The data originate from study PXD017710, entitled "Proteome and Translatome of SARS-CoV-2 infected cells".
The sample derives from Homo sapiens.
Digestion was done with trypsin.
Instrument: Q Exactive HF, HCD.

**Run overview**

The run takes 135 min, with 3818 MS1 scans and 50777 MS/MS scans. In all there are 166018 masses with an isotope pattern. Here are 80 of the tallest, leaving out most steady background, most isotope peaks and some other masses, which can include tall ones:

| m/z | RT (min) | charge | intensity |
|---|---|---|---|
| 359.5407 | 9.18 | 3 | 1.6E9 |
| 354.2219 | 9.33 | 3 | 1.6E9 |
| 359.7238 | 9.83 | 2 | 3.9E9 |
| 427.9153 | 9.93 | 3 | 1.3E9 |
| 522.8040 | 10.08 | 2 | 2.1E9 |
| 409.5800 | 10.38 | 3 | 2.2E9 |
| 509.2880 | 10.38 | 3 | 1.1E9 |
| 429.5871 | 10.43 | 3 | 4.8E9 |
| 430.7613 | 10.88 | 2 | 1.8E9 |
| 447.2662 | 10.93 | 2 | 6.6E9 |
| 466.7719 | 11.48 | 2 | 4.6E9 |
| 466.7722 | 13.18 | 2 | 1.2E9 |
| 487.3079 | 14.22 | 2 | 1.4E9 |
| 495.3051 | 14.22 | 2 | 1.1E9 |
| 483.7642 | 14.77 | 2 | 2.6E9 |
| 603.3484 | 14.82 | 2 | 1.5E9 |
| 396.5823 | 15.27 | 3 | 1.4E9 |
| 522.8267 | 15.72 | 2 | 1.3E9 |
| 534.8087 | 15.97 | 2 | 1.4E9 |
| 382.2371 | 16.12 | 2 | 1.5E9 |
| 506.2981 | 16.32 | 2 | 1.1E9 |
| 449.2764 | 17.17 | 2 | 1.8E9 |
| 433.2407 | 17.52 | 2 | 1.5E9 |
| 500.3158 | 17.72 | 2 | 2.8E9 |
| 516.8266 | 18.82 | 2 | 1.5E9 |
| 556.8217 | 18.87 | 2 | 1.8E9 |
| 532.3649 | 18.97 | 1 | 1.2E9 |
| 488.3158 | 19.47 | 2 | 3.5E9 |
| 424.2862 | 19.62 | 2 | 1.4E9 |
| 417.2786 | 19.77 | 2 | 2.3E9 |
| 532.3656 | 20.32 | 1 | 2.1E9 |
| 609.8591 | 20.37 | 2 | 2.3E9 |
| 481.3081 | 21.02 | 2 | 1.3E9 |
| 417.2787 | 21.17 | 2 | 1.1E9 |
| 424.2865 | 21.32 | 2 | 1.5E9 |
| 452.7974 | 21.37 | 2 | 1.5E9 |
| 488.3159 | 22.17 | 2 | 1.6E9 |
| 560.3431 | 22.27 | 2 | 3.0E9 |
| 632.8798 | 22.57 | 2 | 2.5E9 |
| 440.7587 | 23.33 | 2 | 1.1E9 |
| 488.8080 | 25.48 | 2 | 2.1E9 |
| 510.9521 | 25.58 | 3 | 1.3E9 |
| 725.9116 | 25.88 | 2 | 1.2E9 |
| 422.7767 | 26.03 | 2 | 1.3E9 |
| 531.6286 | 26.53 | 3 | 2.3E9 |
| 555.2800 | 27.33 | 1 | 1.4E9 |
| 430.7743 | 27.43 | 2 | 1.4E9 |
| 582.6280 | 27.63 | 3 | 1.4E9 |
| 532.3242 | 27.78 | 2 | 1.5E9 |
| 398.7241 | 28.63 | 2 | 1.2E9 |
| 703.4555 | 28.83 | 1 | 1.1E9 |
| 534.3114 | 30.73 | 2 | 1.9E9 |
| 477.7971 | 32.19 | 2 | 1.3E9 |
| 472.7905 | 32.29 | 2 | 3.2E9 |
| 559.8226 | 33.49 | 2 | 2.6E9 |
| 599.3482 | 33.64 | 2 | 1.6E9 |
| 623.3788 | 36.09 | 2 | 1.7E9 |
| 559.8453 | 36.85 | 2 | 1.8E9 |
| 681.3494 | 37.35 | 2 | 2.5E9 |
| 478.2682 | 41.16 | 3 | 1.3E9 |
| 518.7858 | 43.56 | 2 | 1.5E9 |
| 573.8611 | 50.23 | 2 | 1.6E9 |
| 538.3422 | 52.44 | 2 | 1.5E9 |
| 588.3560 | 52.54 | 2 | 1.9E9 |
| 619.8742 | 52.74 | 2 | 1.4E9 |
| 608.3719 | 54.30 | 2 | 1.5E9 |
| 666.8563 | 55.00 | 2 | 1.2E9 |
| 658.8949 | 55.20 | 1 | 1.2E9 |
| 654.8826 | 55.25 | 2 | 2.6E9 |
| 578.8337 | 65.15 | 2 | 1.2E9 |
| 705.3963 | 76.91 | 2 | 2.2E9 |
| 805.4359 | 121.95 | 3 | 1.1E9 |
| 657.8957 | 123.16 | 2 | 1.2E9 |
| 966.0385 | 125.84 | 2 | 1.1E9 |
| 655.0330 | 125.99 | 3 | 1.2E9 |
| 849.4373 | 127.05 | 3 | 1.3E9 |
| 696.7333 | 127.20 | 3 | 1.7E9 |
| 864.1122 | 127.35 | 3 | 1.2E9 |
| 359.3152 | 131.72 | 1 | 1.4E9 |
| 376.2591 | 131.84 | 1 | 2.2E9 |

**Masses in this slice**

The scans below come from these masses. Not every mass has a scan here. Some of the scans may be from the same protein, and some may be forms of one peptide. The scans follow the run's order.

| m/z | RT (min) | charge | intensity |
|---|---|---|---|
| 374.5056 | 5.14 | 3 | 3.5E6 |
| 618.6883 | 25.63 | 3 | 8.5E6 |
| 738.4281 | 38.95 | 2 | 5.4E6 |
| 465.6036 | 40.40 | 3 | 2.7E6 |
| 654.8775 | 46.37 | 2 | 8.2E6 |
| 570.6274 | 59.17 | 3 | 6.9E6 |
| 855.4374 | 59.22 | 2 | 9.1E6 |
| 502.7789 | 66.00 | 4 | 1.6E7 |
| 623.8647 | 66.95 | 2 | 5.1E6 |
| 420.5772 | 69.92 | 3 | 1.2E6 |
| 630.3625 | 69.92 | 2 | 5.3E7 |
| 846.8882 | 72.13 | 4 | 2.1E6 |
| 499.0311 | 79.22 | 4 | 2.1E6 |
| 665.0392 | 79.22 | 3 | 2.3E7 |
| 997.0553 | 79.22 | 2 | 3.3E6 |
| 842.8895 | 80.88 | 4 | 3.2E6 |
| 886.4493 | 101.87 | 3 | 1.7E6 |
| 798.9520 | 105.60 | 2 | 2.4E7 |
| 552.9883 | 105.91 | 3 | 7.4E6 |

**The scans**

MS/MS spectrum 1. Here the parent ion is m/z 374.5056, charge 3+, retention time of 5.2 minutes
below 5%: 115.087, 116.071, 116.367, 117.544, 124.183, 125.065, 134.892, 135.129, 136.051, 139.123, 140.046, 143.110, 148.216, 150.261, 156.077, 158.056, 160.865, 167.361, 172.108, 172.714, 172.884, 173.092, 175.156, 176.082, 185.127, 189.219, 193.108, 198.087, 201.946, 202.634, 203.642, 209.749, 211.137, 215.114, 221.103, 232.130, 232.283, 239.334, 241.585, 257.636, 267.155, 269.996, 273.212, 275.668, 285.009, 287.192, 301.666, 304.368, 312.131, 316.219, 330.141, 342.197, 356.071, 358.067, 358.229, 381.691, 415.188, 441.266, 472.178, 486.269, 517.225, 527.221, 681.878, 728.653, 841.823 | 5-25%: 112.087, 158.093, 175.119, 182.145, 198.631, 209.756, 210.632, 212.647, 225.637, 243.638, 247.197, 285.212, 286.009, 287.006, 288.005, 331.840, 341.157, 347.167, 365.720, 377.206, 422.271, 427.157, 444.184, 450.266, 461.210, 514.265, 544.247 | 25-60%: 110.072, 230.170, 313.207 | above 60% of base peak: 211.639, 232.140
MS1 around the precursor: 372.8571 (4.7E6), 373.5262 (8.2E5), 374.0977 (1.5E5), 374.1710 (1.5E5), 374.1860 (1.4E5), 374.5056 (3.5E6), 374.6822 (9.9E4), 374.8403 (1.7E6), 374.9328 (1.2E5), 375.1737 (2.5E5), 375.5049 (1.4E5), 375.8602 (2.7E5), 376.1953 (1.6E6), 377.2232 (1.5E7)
Top hit: (tmt)-M(ox)HM(ox)NDGR, probability 99%
Protein: UDP-glucuronic acid decarboxylase 1 (UXS1, Q8NBZ7)
Ion assignments:
* 175.119 = y1
* 232.140 = y2
* 347.167 = y3
* 461.210 = y4
* 377.206 = b1
* 514.265 = b2
* 257.636 = b2^2
* 158.093 = y1-NH3
* 215.114 = y2-NH3
* 330.141 = y3-NH3
* 444.184 = y4-NH3
* 544.247 = y5-CH4SO
* 450.266 = b2-CH4SO
* 486.269 = a2
* 110.072 = Imm-H
* 112.087 = Imm-R-NH3
* 230.170 = whole tag

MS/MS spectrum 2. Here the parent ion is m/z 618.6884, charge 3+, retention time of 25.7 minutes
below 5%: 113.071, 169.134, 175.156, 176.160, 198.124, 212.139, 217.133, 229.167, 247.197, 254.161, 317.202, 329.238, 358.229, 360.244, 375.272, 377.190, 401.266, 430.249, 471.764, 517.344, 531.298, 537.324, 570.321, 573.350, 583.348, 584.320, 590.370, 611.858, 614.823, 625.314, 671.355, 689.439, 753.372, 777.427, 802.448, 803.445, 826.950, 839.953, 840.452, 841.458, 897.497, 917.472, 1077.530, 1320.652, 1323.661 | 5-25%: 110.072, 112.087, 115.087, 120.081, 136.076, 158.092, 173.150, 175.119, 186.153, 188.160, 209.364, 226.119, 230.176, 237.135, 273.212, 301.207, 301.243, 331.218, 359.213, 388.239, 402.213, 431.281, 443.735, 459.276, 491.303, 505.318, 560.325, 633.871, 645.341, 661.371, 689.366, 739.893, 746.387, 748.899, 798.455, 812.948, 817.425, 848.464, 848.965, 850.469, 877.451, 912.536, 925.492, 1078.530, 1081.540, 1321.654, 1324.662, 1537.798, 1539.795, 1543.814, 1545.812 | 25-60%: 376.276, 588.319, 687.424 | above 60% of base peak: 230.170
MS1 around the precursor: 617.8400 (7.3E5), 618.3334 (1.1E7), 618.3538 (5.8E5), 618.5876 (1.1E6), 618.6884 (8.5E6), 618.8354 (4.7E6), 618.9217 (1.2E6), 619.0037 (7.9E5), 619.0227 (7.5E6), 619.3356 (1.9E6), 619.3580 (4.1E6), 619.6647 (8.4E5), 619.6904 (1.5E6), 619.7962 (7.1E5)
Top hit: (tmt)-ASAETPRPQPVDK(tmt), probability 99%
Protein: RING finger protein 214 (RNF214, Q8ND24)
Ion assignments:
* 376.276 = y1
* 491.303 = y2
* 590.370 = y3
* 687.424 = y4
* 912.536 = y6
* 583.348 = y8^2
* 633.871 = y9^2
* 777.427 = y12^2
* 301.207 = b1
* 388.239 = b2
* 459.276 = b3
* 588.319 = b4
* 689.366 = b5
* 471.764 = b7^2
* 584.320 = b9^2
* 739.893 = b12^2
* 573.350 = y3-NH3
* 798.455 = y5-NH3
* 671.355 = b5-H2O
* 925.492 = b7-NH3
* 273.212 = a1
* 360.244 = a2
* 431.281 = a3
* 560.325 = a4
* 661.371 = a5
* 112.087 = Imm-R-NH3
* 230.170 = whole tag
Probably co-isolated: (tmt)-EATTNAPFR (2+), giving y1 175.119, b2 430.249, b3 531.298, b5 746.387, b6 817.425, y8 877.451

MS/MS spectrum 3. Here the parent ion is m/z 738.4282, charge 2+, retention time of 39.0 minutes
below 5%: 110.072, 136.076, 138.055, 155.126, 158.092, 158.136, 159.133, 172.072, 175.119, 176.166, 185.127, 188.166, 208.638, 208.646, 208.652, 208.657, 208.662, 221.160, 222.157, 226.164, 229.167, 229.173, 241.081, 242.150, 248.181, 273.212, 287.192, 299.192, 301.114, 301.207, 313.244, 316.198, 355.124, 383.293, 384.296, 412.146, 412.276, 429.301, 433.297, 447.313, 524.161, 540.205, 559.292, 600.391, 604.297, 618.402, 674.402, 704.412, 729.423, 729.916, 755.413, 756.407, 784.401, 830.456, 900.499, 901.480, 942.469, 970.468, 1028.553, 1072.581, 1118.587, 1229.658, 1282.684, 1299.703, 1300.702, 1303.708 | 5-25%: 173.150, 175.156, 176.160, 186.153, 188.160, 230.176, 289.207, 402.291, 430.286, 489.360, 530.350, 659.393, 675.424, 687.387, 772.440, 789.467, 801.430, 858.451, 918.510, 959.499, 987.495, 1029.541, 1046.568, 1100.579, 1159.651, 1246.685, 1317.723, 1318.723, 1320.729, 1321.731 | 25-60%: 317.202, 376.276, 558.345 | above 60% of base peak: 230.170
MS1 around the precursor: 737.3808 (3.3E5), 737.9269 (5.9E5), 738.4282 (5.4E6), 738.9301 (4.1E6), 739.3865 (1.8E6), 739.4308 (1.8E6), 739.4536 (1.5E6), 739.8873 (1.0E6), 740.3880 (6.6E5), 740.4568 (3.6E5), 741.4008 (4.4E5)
Top hit: (tmt)-SIQENGELK(tmt), probability 99%
Protein: UDP-glucuronic acid decarboxylase 1 (UXS1, Q8NBZ7)
Ion assignments:
* 376.276 = y1
* 489.360 = y2
* 618.402 = y3
* 675.424 = y4
* 789.467 = y5
* 918.510 = y6
* 1046.568 = y7
* 1159.651 = y8
* 317.202 = b1
* 430.286 = b2
* 558.345 = b3
* 687.387 = b4
* 801.430 = b5
* 858.451 = b6
* 987.495 = b7
* 1100.579 = b8
* 600.391 = y3-H2O
* 772.440 = y5-NH3
* 900.499 = y6-H2O
* 901.480 = y6-NH3
* 1028.553 = y7-H2O
* 1029.541 = y7-NH3
* 412.276 = b2-H2O
* 784.401 = b5-NH3
* 970.468 = b7-NH3
* 289.207 = a1
* 402.291 = a2
* 530.350 = a3
* 659.393 = a4
* 830.456 = a6
* 959.499 = a7
* 1072.581 = a8
* 729.423 = parent-H2O^2
* 729.916 = parent-NH3^2
* 172.072 = int. NG
* 242.150 = int. IQ
* 301.114 = int. ENG
* 230.170 = whole tag

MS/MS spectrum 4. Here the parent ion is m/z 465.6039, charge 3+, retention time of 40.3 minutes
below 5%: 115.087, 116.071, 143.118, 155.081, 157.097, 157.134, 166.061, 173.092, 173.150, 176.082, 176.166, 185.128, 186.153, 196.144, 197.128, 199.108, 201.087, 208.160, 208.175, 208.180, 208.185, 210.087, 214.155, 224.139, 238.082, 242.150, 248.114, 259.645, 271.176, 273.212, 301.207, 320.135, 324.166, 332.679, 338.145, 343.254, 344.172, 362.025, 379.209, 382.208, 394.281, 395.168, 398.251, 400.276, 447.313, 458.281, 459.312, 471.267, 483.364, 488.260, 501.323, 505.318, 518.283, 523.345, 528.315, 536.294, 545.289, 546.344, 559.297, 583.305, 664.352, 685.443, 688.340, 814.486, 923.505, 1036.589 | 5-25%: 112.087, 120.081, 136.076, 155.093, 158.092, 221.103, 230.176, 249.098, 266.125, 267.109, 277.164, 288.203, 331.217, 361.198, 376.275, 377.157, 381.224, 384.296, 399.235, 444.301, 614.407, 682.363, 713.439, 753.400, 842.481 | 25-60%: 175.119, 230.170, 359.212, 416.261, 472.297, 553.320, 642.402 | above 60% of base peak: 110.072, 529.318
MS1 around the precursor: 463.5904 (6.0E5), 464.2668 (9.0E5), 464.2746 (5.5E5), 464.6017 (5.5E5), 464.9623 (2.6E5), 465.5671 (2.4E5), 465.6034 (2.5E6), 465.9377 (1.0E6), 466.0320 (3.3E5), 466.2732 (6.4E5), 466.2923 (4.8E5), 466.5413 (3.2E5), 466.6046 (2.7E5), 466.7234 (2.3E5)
Top hit: (tmt)-ELGLAEHQLR, probability 99%
Protein: Integrator complex subunit 11 (INTS11, Q5TA45)
Ion assignments:
* 175.119 = y1
* 288.203 = y2
* 416.261 = y3
* 553.320 = y4
* 277.164 = y4^2
* 682.363 = y5
* 753.400 = y6
* 923.505 = y8
* 1036.589 = y9
* 359.212 = b1
* 472.297 = b2
* 529.318 = b3
* 642.402 = b4
* 713.439 = b5
* 842.481 = b6
* 158.092 = y1-NH3
* 271.176 = y2-NH3
* 398.251 = y3-H2O
* 399.235 = y3-NH3
* 536.294 = y4-NH3
* 664.352 = y5-H2O
* 332.679 = y5-H2O^2
* 331.217 = a1
* 444.301 = a2
* 501.323 = a3
* 614.407 = a4
* 685.443 = a5
* 814.486 = a6
* 157.134 = int. LA-CO
* 173.092 = int. AE-CO
* 185.128 = int. LA
* 201.087 = int. AE
* 214.155 = int. QL-CO
* 242.150 = int. QL
* 249.098 = int. EH-H2O
* 266.125 = int. HQ
* 267.109 = int. EH
* 320.135 = int. AEH-H2O
* 338.145 = int. AEH
* 377.157 = int. EHQ-H2O
* 379.209 = int. HQL
* 395.168 = int. EHQ
* 110.072 = Imm-H
* 112.087 = Imm-R-NH3
* 230.170 = whole tag

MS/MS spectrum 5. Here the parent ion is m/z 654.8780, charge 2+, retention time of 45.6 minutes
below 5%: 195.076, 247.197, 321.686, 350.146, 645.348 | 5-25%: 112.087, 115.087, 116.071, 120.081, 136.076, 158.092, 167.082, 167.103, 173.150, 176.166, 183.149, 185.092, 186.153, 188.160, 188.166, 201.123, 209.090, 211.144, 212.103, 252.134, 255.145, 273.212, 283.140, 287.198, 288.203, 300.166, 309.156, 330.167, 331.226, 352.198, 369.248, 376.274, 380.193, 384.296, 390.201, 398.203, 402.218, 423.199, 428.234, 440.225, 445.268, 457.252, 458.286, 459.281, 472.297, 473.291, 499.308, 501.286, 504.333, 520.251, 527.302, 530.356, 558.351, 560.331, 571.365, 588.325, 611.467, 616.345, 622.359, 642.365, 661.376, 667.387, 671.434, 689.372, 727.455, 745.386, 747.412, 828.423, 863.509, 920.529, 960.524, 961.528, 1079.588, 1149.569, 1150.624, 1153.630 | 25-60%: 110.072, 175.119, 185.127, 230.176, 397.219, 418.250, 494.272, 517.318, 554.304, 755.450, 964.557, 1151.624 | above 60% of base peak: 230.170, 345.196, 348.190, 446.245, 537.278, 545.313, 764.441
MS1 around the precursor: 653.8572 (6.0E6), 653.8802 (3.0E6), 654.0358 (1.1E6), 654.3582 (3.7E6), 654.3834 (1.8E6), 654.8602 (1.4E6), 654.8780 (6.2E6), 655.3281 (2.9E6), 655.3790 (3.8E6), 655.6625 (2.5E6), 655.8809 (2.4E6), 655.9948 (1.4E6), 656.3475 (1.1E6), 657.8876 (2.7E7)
Top hit: (tmt)-DTVPLPPGGAR, probability 99%
Protein: Phosphoenolpyruvate carboxykinase [GTP], mitochondrial (PCK2, Q16822)
Ion assignments:
* 175.119 = y1
* 457.252 = y5
* 554.304 = y6
* 667.387 = y7
* 764.441 = y8
* 863.509 = y9
* 964.557 = y10
* 345.196 = b1
* 446.245 = b2
* 545.313 = b3
* 642.365 = b4
* 755.450 = b5
* 158.092 = y1-NH3
* 440.225 = y5-NH3
* 537.278 = y6-NH3
* 747.412 = y8-NH3
* 428.234 = b2-H2O
* 527.302 = b3-H2O
* 418.250 = a2
* 517.318 = a3
* 727.455 = a5
* 183.149 = int. PL-CO
* 201.123 = int. TV
* 211.144 = int. PL
* 212.103 = int. PGG
* 252.134 = int. PPG
* 283.140 = int. PGGA
* 309.156 = int. PPGG
* 380.193 = int. PPGGA
* 112.087 = Imm-R-NH3
* 230.170 = whole tag

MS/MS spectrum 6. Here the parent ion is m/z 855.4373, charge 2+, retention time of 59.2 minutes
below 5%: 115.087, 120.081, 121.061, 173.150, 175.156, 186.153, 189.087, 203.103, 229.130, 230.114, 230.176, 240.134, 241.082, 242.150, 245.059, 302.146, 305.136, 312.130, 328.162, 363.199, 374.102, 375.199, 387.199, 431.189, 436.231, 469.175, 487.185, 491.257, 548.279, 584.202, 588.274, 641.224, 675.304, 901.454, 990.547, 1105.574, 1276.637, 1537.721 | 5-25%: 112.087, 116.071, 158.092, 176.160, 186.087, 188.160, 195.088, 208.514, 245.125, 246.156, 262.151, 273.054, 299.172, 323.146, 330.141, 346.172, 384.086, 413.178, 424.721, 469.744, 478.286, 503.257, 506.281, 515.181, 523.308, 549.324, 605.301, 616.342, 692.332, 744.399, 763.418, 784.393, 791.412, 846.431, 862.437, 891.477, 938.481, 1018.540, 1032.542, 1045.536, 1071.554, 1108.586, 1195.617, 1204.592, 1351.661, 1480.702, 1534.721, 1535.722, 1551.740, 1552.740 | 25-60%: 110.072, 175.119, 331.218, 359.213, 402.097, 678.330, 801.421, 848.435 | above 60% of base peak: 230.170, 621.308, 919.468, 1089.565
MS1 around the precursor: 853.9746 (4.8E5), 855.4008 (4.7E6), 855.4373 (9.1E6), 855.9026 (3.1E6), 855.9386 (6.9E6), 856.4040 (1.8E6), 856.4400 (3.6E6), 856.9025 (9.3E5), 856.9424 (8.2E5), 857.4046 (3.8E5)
Top hit: (tmt)-EFDGIGAVSGGGATSR, probability 99%
Protein: Galactocerebrosidase (GALC, P54803)
Ion assignments:
* 175.119 = y1
* 262.151 = y2
* 363.199 = y3
* 491.257 = y5
* 548.279 = y6
* 605.301 = y7
* 692.332 = y8
* 862.437 = y10
* 1032.542 = y12
* 1089.565 = y13
* 1204.592 = y14
* 1351.661 = y15
* 359.213 = b1
* 506.281 = b2
* 621.308 = b3
* 678.330 = b4
* 791.412 = b5
* 848.435 = b6
* 919.468 = b7
* 1018.540 = b8
* 1105.574 = b9
* 1276.637 = b12
* 158.092 = y1-NH3
* 245.125 = y2-NH3
* 346.172 = y3-NH3
* 588.274 = y7-NH3
* 675.304 = y8-NH3
* 387.199 = y9-H2O^2
* 1071.554 = y13-H2O
* 901.454 = b7-H2O
* 331.218 = a1
* 478.286 = a2
* 763.418 = a5
* 891.477 = a7
* 990.547 = a8
* 846.431 = parent-H2O^2
* 186.087 = int. GGA
* 189.087 = int. TS
* 230.114 = int. GAT
* 242.150 = int. IGA
* 299.172 = int. GIGA
* 112.087 = Imm-R-NH3
* 120.081 = Imm-F
* 230.170 = whole tag

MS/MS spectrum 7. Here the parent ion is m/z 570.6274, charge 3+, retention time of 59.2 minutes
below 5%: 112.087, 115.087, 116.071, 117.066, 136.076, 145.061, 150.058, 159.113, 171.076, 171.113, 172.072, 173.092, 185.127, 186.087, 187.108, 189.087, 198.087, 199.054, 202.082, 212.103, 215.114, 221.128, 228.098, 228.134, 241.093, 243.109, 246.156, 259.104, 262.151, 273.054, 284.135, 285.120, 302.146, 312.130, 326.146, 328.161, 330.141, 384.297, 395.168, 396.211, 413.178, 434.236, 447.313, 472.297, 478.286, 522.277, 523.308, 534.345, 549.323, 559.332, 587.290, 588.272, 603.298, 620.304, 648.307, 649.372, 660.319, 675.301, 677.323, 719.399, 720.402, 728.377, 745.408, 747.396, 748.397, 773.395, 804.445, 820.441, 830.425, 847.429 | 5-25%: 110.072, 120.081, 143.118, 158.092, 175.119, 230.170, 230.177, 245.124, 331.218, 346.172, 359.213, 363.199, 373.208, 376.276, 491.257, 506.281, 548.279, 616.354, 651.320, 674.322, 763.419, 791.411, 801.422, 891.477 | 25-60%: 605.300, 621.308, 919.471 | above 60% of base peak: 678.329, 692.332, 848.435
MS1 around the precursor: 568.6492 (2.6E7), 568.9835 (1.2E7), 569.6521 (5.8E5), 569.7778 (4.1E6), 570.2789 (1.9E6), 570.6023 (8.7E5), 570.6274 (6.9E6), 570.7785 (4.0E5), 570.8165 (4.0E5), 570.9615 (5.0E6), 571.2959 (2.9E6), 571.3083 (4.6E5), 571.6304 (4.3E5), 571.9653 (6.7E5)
The same neutral mass as scan 6, in a different charge state and at about the same time. Shared peaks include that scan's b7, y1, y2, y3, y5, y6, y7 and y8.
Top hit: (tmt)-EFDGIGAVSGGGATSR, probability 99%
Protein: Galactocerebrosidase (GALC, P54803)
Ion assignments:
* 175.119 = y1
* 262.151 = y2
* 363.199 = y3
* 434.236 = y4
* 491.257 = y5
* 548.279 = y6
* 605.300 = y7
* 692.332 = y8
* 359.213 = b1
* 506.281 = b2
* 621.308 = b3
* 678.329 = b4
* 791.411 = b5
* 848.435 = b6
* 919.471 = b7
* 158.092 = y1-NH3
* 245.124 = y2-NH3
* 346.172 = y3-NH3
* 587.290 = y7-H2O
* 588.272 = y7-NH3
* 674.322 = y8-H2O
* 675.301 = y8-NH3
* 603.298 = b3-H2O
* 660.319 = b4-H2O
* 830.425 = b6-H2O
* 331.218 = a1
* 478.286 = a2
* 763.419 = a5
* 820.441 = a6
* 891.477 = a7
* 117.066 = int. SG-CO
* 143.118 = int. GI-CO
* 145.061 = int. SG
* 159.113 = int. VS-CO
* 171.076 = int. TS-H2O
* 171.113 = int. GI
* 172.072 = int. GGG
* 173.092 = int. AT
* 186.087 = int. GGA
* 187.108 = int. VS
* 189.087 = int. TS
* 202.082 = int. SGG
* 228.134 = int. GIG
* 243.109 = int. GGGA
* 259.104 = int. SGGG
* 112.087 = Imm-R-NH3
* 120.081 = Imm-F
* 230.170 = whole tag

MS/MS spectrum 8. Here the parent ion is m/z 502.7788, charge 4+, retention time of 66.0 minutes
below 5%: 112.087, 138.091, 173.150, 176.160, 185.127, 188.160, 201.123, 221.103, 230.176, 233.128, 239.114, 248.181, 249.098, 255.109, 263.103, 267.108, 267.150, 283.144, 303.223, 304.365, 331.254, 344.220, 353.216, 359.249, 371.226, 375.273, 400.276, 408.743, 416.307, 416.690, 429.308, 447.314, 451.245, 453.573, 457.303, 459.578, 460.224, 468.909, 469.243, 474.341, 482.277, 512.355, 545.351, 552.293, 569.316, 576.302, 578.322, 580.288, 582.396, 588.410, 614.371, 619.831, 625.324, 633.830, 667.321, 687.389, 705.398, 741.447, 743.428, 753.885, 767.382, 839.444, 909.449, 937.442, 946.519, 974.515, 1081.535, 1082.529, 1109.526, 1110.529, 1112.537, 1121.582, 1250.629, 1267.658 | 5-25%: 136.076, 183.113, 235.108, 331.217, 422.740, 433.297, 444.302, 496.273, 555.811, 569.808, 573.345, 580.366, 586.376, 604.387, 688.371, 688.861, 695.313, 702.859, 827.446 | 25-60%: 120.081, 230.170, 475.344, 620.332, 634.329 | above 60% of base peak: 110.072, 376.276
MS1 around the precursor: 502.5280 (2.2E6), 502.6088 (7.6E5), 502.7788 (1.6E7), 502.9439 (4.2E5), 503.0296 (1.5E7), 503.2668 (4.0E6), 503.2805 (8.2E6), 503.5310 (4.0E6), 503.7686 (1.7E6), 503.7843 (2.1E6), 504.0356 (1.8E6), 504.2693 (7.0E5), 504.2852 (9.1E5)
Top hit: (tmt)-TLEDRFFEHEVK(tmt), probability 99%
Protein: V-type proton ATPase subunit d 1 (ATP6V0D1, P61421)
Ion assignments:
* 376.276 = y1
* 475.344 = y2
* 604.387 = y3
* 741.447 = y4
* 371.226 = y4^2
* 839.444 = y11^2
* 331.217 = b1
* 444.302 = b2
* 573.345 = b3
* 688.371 = b4
* 422.740 = b5^2
* 496.273 = b6^2
* 569.808 = b7^2
* 1267.658 = b8
* 634.329 = b8^2
* 702.859 = b9^2
* 468.909 = b9^3
* 767.382 = b10^2
* 359.249 = y1-NH3
* 586.376 = y3-H2O
* 827.446 = b5-NH3
* 974.515 = b6-NH3
* 1121.582 = b7-NH3
* 1250.629 = b8-NH3
* 625.324 = b8-H2O^2
* 303.223 = a1
* 416.307 = a2
* 545.351 = a3
* 239.114 = int. EH-CO
* 249.098 = int. EH-H2O
* 267.108 = int. EH
* 451.245 = int. RFF
* 580.288 = int. RFFE
* 110.072 = Imm-H
* 112.087 = Imm-R-NH3
* 120.081 = Imm-F
* 230.170 = whole tag
* 469.243 = b9^3 13C

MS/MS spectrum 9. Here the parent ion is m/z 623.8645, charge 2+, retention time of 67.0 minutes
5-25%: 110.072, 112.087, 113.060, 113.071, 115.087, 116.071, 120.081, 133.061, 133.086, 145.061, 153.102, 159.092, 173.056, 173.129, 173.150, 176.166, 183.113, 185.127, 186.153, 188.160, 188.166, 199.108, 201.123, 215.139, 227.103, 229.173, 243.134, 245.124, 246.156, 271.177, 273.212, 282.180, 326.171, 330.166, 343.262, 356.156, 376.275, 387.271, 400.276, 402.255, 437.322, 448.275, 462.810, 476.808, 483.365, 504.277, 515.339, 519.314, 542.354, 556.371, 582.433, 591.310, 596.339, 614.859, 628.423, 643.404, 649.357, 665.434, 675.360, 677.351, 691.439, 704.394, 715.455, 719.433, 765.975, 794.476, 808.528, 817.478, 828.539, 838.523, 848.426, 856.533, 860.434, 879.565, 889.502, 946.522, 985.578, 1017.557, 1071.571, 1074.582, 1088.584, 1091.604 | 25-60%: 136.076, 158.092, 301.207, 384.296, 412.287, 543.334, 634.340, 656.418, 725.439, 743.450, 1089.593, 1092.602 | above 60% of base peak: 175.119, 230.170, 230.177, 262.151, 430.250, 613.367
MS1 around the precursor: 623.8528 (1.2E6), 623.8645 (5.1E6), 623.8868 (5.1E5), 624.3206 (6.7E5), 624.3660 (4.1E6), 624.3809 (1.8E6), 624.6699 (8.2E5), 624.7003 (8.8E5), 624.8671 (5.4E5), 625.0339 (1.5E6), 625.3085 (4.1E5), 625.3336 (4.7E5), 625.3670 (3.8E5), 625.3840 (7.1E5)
Top hit: (tmt)-AEILSLESR, probability 99%
Protein: RING finger protein 214 (RNF214, Q8ND24)
Ion assignments:
* 175.119 = y1
* 262.151 = y2
* 504.277 = y4
* 591.310 = y5
* 704.394 = y6
* 817.478 = y7
* 946.522 = y8
* 301.207 = b1
* 430.250 = b2
* 543.334 = b3
* 656.418 = b4
* 743.450 = b5
* 856.533 = b6
* 985.578 = b7
* 158.092 = y1-NH3
* 245.124 = y2-NH3
* 725.439 = b5-H2O
* 838.523 = b6-H2O
* 273.212 = a1
* 402.255 = a2
* 515.339 = a3
* 628.423 = a4
* 715.455 = a5
* 828.539 = a6
* 614.859 = parent-H2O^2
* 330.166 = int. SLE
* 112.087 = Imm-R-NH3
* 230.170 = whole tag
Probably co-isolated: (tmt)-AFADPEVLR (2+), giving y3 387.271, b2 448.275, b3 519.314, y5 613.367, b4 634.340, b6 860.434

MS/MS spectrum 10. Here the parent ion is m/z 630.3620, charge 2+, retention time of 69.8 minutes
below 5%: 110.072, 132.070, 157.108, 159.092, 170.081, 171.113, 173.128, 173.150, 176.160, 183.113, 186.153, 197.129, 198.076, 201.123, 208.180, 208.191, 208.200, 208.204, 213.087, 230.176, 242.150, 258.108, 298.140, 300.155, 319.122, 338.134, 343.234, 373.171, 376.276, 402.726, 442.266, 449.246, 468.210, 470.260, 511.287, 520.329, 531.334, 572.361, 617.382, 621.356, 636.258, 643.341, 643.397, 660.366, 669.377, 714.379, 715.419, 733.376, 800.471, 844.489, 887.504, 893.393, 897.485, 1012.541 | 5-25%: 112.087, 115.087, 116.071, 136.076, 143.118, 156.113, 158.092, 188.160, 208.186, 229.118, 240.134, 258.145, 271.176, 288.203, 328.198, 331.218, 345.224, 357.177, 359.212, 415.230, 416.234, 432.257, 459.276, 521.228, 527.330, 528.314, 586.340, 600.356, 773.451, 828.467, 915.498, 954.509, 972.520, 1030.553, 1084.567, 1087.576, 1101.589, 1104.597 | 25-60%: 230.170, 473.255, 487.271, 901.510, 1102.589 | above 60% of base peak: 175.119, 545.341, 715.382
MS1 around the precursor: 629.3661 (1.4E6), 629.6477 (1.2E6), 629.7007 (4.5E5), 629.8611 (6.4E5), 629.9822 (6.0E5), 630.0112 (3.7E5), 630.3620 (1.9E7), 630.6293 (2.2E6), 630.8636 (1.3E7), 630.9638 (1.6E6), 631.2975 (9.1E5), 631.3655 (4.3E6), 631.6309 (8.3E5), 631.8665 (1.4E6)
Top hit: (tmt)-EGALDLSGLR, probability 99%
Protein: Phosphoenolpyruvate carboxykinase [GTP], mitochondrial (PCK2, Q16822)
Ion assignments:
* 175.119 = y1
* 288.203 = y2
* 345.224 = y3
* 432.257 = y4
* 545.341 = y5
* 660.366 = y6
* 773.451 = y7
* 844.489 = y8
* 901.510 = y9
* 359.212 = b1
* 416.234 = b2
* 487.271 = b3
* 600.356 = b4
* 715.382 = b5
* 828.467 = b6
* 915.498 = b7
* 972.520 = b8
* 157.108 = y1-H2O
* 158.092 = y1-NH3
* 271.176 = y2-NH3
* 328.198 = y3-NH3
* 415.230 = y4-NH3
* 527.330 = y5-H2O
* 528.314 = y5-NH3
* 643.341 = y6-NH3
* 897.485 = b7-H2O
* 954.509 = b8-H2O
* 331.218 = a1
* 459.276 = a3
* 572.361 = a4
* 800.471 = a6
* 887.504 = a7
* 621.356 = parent-H2O^2
* 143.118 = int. GL-CO
* 171.113 = int. GL
* 173.128 = int. LS-CO
* 183.113 = int. LS-H2O
* 201.123 = int. LS
* 229.118 = int. LD
* 240.134 = int. LSG-H2O
* 242.150 = int. GAL
* 258.145 = int. LSG
* 300.155 = int. ALD
* 357.177 = int. GALD
* 373.171 = int. DLSG
* 112.087 = Imm-R-NH3
* 230.170 = whole tag

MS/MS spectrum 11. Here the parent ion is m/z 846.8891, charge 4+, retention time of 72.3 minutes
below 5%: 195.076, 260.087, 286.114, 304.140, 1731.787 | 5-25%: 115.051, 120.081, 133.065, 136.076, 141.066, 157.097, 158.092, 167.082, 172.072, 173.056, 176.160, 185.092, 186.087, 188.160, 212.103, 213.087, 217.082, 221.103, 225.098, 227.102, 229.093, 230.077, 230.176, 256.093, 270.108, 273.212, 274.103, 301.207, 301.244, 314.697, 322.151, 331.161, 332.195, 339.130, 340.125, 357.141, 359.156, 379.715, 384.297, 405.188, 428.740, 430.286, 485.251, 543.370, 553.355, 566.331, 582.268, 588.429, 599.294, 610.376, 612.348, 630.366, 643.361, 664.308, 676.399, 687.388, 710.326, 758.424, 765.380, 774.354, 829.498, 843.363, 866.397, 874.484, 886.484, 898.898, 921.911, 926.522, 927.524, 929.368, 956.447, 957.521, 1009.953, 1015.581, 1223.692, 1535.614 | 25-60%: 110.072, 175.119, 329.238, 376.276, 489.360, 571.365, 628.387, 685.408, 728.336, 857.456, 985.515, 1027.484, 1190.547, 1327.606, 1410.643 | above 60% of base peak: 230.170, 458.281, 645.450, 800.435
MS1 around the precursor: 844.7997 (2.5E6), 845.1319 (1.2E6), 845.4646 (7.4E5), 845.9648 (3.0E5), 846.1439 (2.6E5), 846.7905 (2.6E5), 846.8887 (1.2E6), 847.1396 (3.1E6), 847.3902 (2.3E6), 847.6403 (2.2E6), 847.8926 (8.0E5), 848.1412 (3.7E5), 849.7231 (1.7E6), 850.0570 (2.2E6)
Top hit: (tmt)-VEIGGDGQTTDGTEPSHM(ox)HYALDENYFR, probability 99%
Protein: Galactocerebrosidase (GALC, P54803)
Ion assignments:
* 175.119 = y1
* 485.251 = y3
* 599.294 = y4
* 728.336 = y5
* 843.363 = y6
* 956.447 = y7
* 1027.484 = y8
* 1190.547 = y9
* 1327.606 = y10
* 664.308 = y10^2
* 329.238 = b1
* 458.281 = b2
* 571.365 = b3
* 628.387 = b4
* 685.408 = b5
* 800.435 = b6
* 857.456 = b7
* 985.515 = b8
* 158.092 = y1-NH3
* 582.268 = y4-NH3
* 710.326 = y5-H2O
* 1410.643 = y11-CH4SO
* 1731.787 = y14-CH4SO
* 553.355 = b3-H2O
* 610.376 = b4-H2O
* 301.244 = a1
* 430.286 = a2
* 543.370 = a3
* 957.521 = a8
* 115.051 = int. GG
* 157.097 = int. PS-CO
* 167.082 = int. PS-H2O
* 173.056 = int. GD
* 185.092 = int. PS
* 186.087 = int. GQ
* 217.082 = int. TD
* 225.098 = int. SH
* 227.102 = int. EP
* 230.077 = int. GGD
* 256.093 = int. TDG-H2O
* 274.103 = int. TDG
* 304.140 = int. PSH-H2O
* 322.151 = int. PSH
* 331.161 = int. QTT
* 110.072 = Imm-H
* 120.081 = Imm-F
* 136.076 = Imm-Y
* 230.170 = whole tag

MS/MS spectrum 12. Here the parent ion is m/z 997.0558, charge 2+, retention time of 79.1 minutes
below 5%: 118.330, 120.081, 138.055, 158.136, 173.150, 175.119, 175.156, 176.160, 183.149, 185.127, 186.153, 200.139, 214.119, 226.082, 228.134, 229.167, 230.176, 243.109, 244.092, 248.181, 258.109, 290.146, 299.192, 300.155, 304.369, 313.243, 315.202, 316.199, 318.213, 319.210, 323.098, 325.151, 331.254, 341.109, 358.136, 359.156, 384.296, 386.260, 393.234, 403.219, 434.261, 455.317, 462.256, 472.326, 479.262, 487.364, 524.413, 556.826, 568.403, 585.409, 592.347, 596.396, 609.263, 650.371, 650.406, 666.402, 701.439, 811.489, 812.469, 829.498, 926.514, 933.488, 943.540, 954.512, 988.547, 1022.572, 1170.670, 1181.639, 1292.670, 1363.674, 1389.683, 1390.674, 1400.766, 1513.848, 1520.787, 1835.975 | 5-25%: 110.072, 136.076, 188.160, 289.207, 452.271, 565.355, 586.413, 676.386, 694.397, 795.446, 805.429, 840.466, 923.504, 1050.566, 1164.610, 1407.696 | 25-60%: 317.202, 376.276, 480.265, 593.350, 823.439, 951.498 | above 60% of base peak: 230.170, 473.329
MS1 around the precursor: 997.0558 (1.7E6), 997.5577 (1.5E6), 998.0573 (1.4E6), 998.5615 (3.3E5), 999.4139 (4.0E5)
Top hit: (tmt)-SYLTEQVNQDLPK(tmt), probability 99%
Protein: Phosphoenolpyruvate carboxykinase [GTP], mitochondrial (PCK2, Q16822)
Ion assignments:
* 376.276 = y1
* 473.329 = y2
* 586.413 = y3
* 701.439 = y4
* 829.498 = y5
* 943.540 = y6
* 1170.670 = y8
* 1400.766 = y10
* 1513.848 = y11
* 317.202 = b1
* 480.265 = b2
* 593.350 = b3
* 694.397 = b4
* 823.439 = b5
* 951.498 = b6
* 1050.566 = b7
* 1164.610 = b8
* 1292.670 = b9
* 1407.696 = b10
* 1520.787 = b11
* 455.317 = y2-H2O
* 568.403 = y3-H2O
* 811.489 = y5-H2O
* 812.469 = y5-NH3
* 926.514 = y6-NH3
* 462.256 = b2-H2O
* 676.386 = b4-H2O
* 805.429 = b5-H2O
* 933.488 = b6-H2O
* 1389.683 = b10-H2O
* 1390.674 = b10-NH3
* 289.207 = a1
* 452.271 = a2
* 565.355 = a3
* 666.402 = a4
* 795.446 = a5
* 923.504 = a6
* 1022.572 = a7
* 988.547 = parent-NH3^2
* 200.139 = int. QV-CO
* 214.119 = int. VN
* 228.134 = int. QV
* 243.109 = int. NQ
* 244.092 = int. QD
* 258.109 = int. EQ
* 358.136 = int. NQD
* 359.156 = int. TEQ
* 136.076 = Imm-Y
* 230.170 = whole tag

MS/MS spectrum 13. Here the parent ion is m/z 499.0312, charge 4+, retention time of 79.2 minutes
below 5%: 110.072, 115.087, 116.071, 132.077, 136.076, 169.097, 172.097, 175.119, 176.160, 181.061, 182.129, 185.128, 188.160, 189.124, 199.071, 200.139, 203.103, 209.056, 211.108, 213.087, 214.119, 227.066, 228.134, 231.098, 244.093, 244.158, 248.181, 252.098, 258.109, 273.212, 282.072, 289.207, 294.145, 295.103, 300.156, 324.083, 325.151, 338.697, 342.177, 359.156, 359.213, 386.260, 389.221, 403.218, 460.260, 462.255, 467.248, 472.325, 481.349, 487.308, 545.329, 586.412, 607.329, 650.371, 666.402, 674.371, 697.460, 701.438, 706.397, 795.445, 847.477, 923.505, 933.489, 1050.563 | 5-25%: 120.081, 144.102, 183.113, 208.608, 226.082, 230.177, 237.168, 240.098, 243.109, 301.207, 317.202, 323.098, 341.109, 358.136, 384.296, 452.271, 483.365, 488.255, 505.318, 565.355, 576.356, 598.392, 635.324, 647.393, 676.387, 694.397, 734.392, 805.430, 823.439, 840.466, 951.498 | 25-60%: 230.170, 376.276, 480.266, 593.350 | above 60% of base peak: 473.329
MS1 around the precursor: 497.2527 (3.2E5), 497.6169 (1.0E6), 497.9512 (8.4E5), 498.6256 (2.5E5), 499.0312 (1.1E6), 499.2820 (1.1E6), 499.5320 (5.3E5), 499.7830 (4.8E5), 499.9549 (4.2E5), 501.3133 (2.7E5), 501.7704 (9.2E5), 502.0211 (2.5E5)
Same neutral mass as scan 12, in a different charge state and at about the same time. Shared peaks include scan 12's b4, b5, b6, b7, y1, y2, y3 and y4.
Top hit: (tmt)-SYLTEQVNQDLPK(tmt), probability 99%
Protein: Phosphoenolpyruvate carboxykinase [GTP], mitochondrial (PCK2, Q16822)
Ion assignments:
* 376.276 = y1
* 473.329 = y2
* 237.168 = y2^2
* 586.412 = y3
* 701.438 = y4
* 317.202 = b1
* 480.266 = b2
* 593.350 = b3
* 694.397 = b4
* 823.439 = b5
* 951.498 = b6
* 1050.563 = b7
* 462.255 = b2-H2O
* 676.387 = b4-H2O
* 805.430 = b5-H2O
* 933.489 = b6-H2O
* 289.207 = a1
* 452.271 = a2
* 565.355 = a3
* 666.402 = a4
* 795.445 = a5
* 923.505 = a6
* 200.139 = int. QV-CO
* 203.103 = int. TE-CO
* 213.087 = int. TE-H2O
* 214.119 = int. VN
* 228.134 = int. QV
* 231.098 = int. TE
* 240.098 = int. EQ-H2O
* 243.109 = int. NQ
* 244.093 = int. QD
* 258.109 = int. EQ
* 342.177 = int. QVN
* 358.136 = int. NQD
* 359.156 = int. TEQ
* 136.076 = Imm-Y
* 230.170 = whole tag

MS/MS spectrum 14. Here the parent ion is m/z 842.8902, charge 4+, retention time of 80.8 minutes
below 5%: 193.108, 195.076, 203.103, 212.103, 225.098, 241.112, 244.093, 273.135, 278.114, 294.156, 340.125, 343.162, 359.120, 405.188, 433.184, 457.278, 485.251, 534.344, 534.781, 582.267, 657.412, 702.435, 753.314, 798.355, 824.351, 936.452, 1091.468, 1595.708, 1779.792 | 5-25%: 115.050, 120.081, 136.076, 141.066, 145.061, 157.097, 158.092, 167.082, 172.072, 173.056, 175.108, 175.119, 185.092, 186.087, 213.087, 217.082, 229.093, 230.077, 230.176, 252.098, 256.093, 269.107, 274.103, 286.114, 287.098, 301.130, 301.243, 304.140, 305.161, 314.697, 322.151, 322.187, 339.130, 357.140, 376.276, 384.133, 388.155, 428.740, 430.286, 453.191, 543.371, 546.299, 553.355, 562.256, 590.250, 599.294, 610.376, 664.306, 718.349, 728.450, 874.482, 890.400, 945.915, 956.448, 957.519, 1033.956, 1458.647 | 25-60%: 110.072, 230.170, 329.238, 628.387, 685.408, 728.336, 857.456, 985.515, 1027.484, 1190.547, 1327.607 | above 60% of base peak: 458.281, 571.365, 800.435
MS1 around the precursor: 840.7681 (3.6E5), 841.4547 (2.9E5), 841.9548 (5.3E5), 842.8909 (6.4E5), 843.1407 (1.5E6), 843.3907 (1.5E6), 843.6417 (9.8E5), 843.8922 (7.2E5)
Against scan 11, the neutral mass is about 16.00 Da lighter. Shared peaks include scan 11's y3, y4, y5, y7, y8, y9, y10 and y10^2.
Top hit: (tmt)-VEIGGDGQTTDGTEPSHMHYALDENYFR, probability 99%
Protein: Galactocerebrosidase (GALC, P54803)
Ion assignments:
* 175.119 = y1
* 322.187 = y2
* 485.251 = y3
* 599.294 = y4
* 728.336 = y5
* 956.448 = y7
* 1027.484 = y8
* 1190.547 = y9
* 1327.607 = y10
* 664.306 = y10^2
* 1458.647 = y11
* 1595.708 = y12
* 798.355 = y12^2
* 1779.792 = y14
* 890.400 = y14^2
* 1033.956 = y17^2
* 1091.468 = y18^2
* 329.238 = b1
* 458.281 = b2
* 571.365 = b3
* 628.387 = b4
* 685.408 = b5
* 800.435 = b6
* 857.456 = b7
* 985.515 = b8
* 158.092 = y1-NH3
* 305.161 = y2-NH3
* 582.267 = y4-NH3
* 945.915 = y15-H2O^2
* 553.355 = b3-H2O
* 610.376 = b4-H2O
* 301.243 = a1
* 430.286 = a2
* 543.371 = a3
* 657.412 = a5
* 957.519 = a8
* 115.050 = int. GG
* 145.061 = int. GD-CO
* 157.097 = int. PS-CO
* 167.082 = int. PS-H2O
* 173.056 = int. GD
* 175.108 = int. TT-CO
* 185.092 = int. PS
* 186.087 = int. GQ
* 203.103 = int. TT
* 217.082 = int. TD
* 225.098 = int. SH
* 230.077 = int. GGD
* 241.112 = int. HM-CO
* 244.093 = int. EN
* 256.093 = int. TDG-H2O
* 269.107 = int. HM
* 273.135 = int. HY-CO
* 274.103 = int. TDG
* 278.114 = int. NY
* 287.098 = int. GGDG
* 301.130 = int. HY
* 304.140 = int. PSH-H2O
* 322.151 = int. PSH
* 343.162 = int. IGGD
* 359.120 = int. DEN
* 453.191 = int. PSHM
* 590.250 = int. PSHMH
* 753.314 = int. PSHMHY
* 110.072 = Imm-H
* 120.081 = Imm-F
* 136.076 = Imm-Y
* 230.170 = whole tag

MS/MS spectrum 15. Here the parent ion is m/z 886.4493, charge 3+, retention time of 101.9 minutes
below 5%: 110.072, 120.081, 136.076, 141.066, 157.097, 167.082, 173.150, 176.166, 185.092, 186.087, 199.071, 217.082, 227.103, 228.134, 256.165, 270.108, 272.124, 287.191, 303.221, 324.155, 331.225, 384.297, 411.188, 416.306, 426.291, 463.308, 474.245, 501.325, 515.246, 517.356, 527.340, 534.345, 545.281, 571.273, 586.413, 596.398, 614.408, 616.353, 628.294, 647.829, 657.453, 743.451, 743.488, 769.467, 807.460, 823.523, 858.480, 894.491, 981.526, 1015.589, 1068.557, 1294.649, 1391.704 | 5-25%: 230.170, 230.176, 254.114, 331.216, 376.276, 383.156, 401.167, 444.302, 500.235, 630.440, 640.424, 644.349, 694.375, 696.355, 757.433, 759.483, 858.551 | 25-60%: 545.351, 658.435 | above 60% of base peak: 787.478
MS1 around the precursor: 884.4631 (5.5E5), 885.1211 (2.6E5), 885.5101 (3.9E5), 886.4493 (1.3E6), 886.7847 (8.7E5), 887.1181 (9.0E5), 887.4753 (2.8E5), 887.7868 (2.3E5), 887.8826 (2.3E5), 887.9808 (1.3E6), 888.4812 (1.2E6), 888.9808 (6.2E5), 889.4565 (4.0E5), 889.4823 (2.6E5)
Top hit: (ac)-AASEVAGVVANAPSPPESSSLC(cam)ASK(tmt), probability 99%
Protein: RING finger protein 214 (RNF214, Q8ND24)
Ion assignments:
* 376.276 = y1
* 463.308 = y2
* 534.345 = y3
* 694.375 = y4
* 807.460 = y5
* 894.491 = y6
* 981.526 = y7
* 1068.557 = y8
* 1294.649 = y10
* 647.829 = y10^2
* 1391.704 = y11
* 696.355 = y11^2
* 185.092 = b2
* 272.124 = b3
* 401.167 = b4
* 500.235 = b5
* 571.273 = b6
* 628.294 = b7
* 167.082 = b2-H2O
* 254.114 = b3-H2O
* 383.156 = b4-H2O
* 157.097 = a2
* 228.134 = int. VAG
* 256.165 = int. GVV
* 324.155 = int. PPE
* 411.188 = int. SPPE
* 230.170 = whole tag

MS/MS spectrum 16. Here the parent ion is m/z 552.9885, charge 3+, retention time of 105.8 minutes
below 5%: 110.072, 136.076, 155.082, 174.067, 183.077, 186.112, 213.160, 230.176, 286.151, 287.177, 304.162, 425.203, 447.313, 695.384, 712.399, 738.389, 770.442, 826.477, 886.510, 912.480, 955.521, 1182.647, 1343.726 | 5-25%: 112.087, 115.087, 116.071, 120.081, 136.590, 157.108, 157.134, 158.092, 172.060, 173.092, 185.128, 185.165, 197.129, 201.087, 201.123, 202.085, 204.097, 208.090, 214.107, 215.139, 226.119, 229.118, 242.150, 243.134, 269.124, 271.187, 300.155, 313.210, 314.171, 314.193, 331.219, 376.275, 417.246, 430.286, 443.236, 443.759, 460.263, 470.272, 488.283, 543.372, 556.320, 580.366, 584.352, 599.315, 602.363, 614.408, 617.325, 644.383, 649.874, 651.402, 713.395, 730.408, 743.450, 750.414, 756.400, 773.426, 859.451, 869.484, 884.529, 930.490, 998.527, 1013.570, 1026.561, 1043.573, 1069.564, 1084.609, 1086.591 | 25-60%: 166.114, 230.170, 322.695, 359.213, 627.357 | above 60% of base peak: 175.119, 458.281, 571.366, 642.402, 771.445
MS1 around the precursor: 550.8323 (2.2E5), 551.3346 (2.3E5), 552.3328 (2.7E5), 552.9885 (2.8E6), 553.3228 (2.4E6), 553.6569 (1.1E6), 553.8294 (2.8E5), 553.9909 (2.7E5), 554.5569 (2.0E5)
Top hit: (tmt)-EVLAELEALERR, probability 99%
Protein: Phosphoenolpyruvate carboxykinase [GTP], mitochondrial (PCK2, Q16822)
Ion assignments:
* 175.119 = y1
* 331.219 = y2
* 166.114 = y2^2
* 460.263 = y3
* 287.177 = y4^2
* 644.383 = y5
* 322.695 = y5^2
* 773.426 = y6
* 886.510 = y7
* 443.759 = y7^2
* 1086.591 = y9
* 649.874 = y11^2
* 359.213 = b1
* 458.281 = b2
* 571.366 = b3
* 642.402 = b4
* 771.445 = b5
* 884.529 = b6
* 1013.570 = b7
* 1084.609 = b8
* 157.108 = y1-H2O
* 158.092 = y1-NH3
* 313.210 = y2-H2O
* 314.193 = y2-NH3
* 443.236 = y3-NH3
* 556.320 = y4-NH3
* 627.357 = y5-NH3
* 756.400 = y6-NH3
* 869.484 = y7-NH3
* 998.527 = y8-NH3
* 1069.564 = y9-NH3
* 1182.647 = y10-NH3
* 430.286 = a2
* 543.372 = a3
* 614.408 = a4
* 743.450 = a5
* 157.134 = int. LA-CO
* 173.092 = int. AE-CO
* 183.077 = int. AE-H2O
* 185.128 = int. LA
* 185.165 = int. VL-CO
* 201.087 = int. AE
* 213.160 = int. VL
* 215.139 = int. EL-CO
* 243.134 = int. EL
* 286.151 = int. ER
* 314.171 = int. LAE
* 470.272 = int. ALER
* 112.087 = Imm-R-NH3
* 230.170 = whole tag

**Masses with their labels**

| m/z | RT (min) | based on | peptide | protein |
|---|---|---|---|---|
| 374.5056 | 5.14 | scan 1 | (tmt)-M(ox)HM(ox)NDGR | UXS1 |
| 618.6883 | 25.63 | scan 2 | (tmt)-ASAETPRPQPVDK(tmt) | RNF214 |
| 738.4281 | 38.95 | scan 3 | (tmt)-SIQENGELK(tmt) | UXS1 |
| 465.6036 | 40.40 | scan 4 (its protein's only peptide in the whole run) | (tmt)-ELGLAEHQLR | INTS11 (rests on one peptide) |
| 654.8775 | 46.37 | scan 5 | (tmt)-DTVPLPPGGAR | PCK2 |
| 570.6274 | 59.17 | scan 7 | (tmt)-EFDGIGAVSGGGATSR | GALC |
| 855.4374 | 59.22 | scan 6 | (tmt)-EFDGIGAVSGGGATSR | GALC |
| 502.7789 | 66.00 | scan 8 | (tmt)-TLEDRFFEHEVK(tmt) | ATP6V0D1 |
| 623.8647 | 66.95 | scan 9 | (tmt)-AEILSLESR | RNF214 |
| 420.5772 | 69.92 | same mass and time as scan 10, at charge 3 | (tmt)-EGALDLSGLR | PCK2 |
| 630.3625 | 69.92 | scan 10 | (tmt)-EGALDLSGLR | PCK2 |
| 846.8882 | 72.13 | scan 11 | (tmt)-VEIGGDGQTTDGTEPSHM(ox)HYALDENYFR | GALC |
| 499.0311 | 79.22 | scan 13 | (tmt)-SYLTEQVNQDLPK(tmt) | PCK2 |
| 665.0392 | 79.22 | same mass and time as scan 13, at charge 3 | (tmt)-SYLTEQVNQDLPK(tmt) | PCK2 |
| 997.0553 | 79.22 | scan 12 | (tmt)-SYLTEQVNQDLPK(tmt) | PCK2 |
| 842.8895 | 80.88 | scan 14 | (tmt)-VEIGGDGQTTDGTEPSHMHYALDENYFR | GALC |
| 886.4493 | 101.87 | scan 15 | (ac)-AASEVAGVVANAPSPPESSSLC(cam)ASK(tmt) | RNF214 |
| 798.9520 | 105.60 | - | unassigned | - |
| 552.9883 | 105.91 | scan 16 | (tmt)-EVLAELEALERR | PCK2 |

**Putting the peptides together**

- Scans 1 and 3: 2 peptides of UDP-glucuronic acid decarboxylase 1 (UXS1, Q8NBZ7). These scans cover residues 42-50 and 266-272 of its 420 residues.
- Scans 2, 9 and 15: 3 peptides of RING finger protein 214 (RNF214, Q8ND24). These scans cover residues 2-26, 351-359 and 542-554 of its 703 residues.
- Scans 5, 10, 12, 13 and 16: 4 peptides of Phosphoenolpyruvate carboxykinase [GTP], mitochondrial (PCK2, Q16822). These scans cover residues 118-128, 579-588 and 612-636 of its 640 residues.
- Scans 6, 7, 11 and 14: 2 peptides of Galactocerebrosidase (GALC, P54803). These scans cover residues 54-69 and 100-127 of its 685 residues.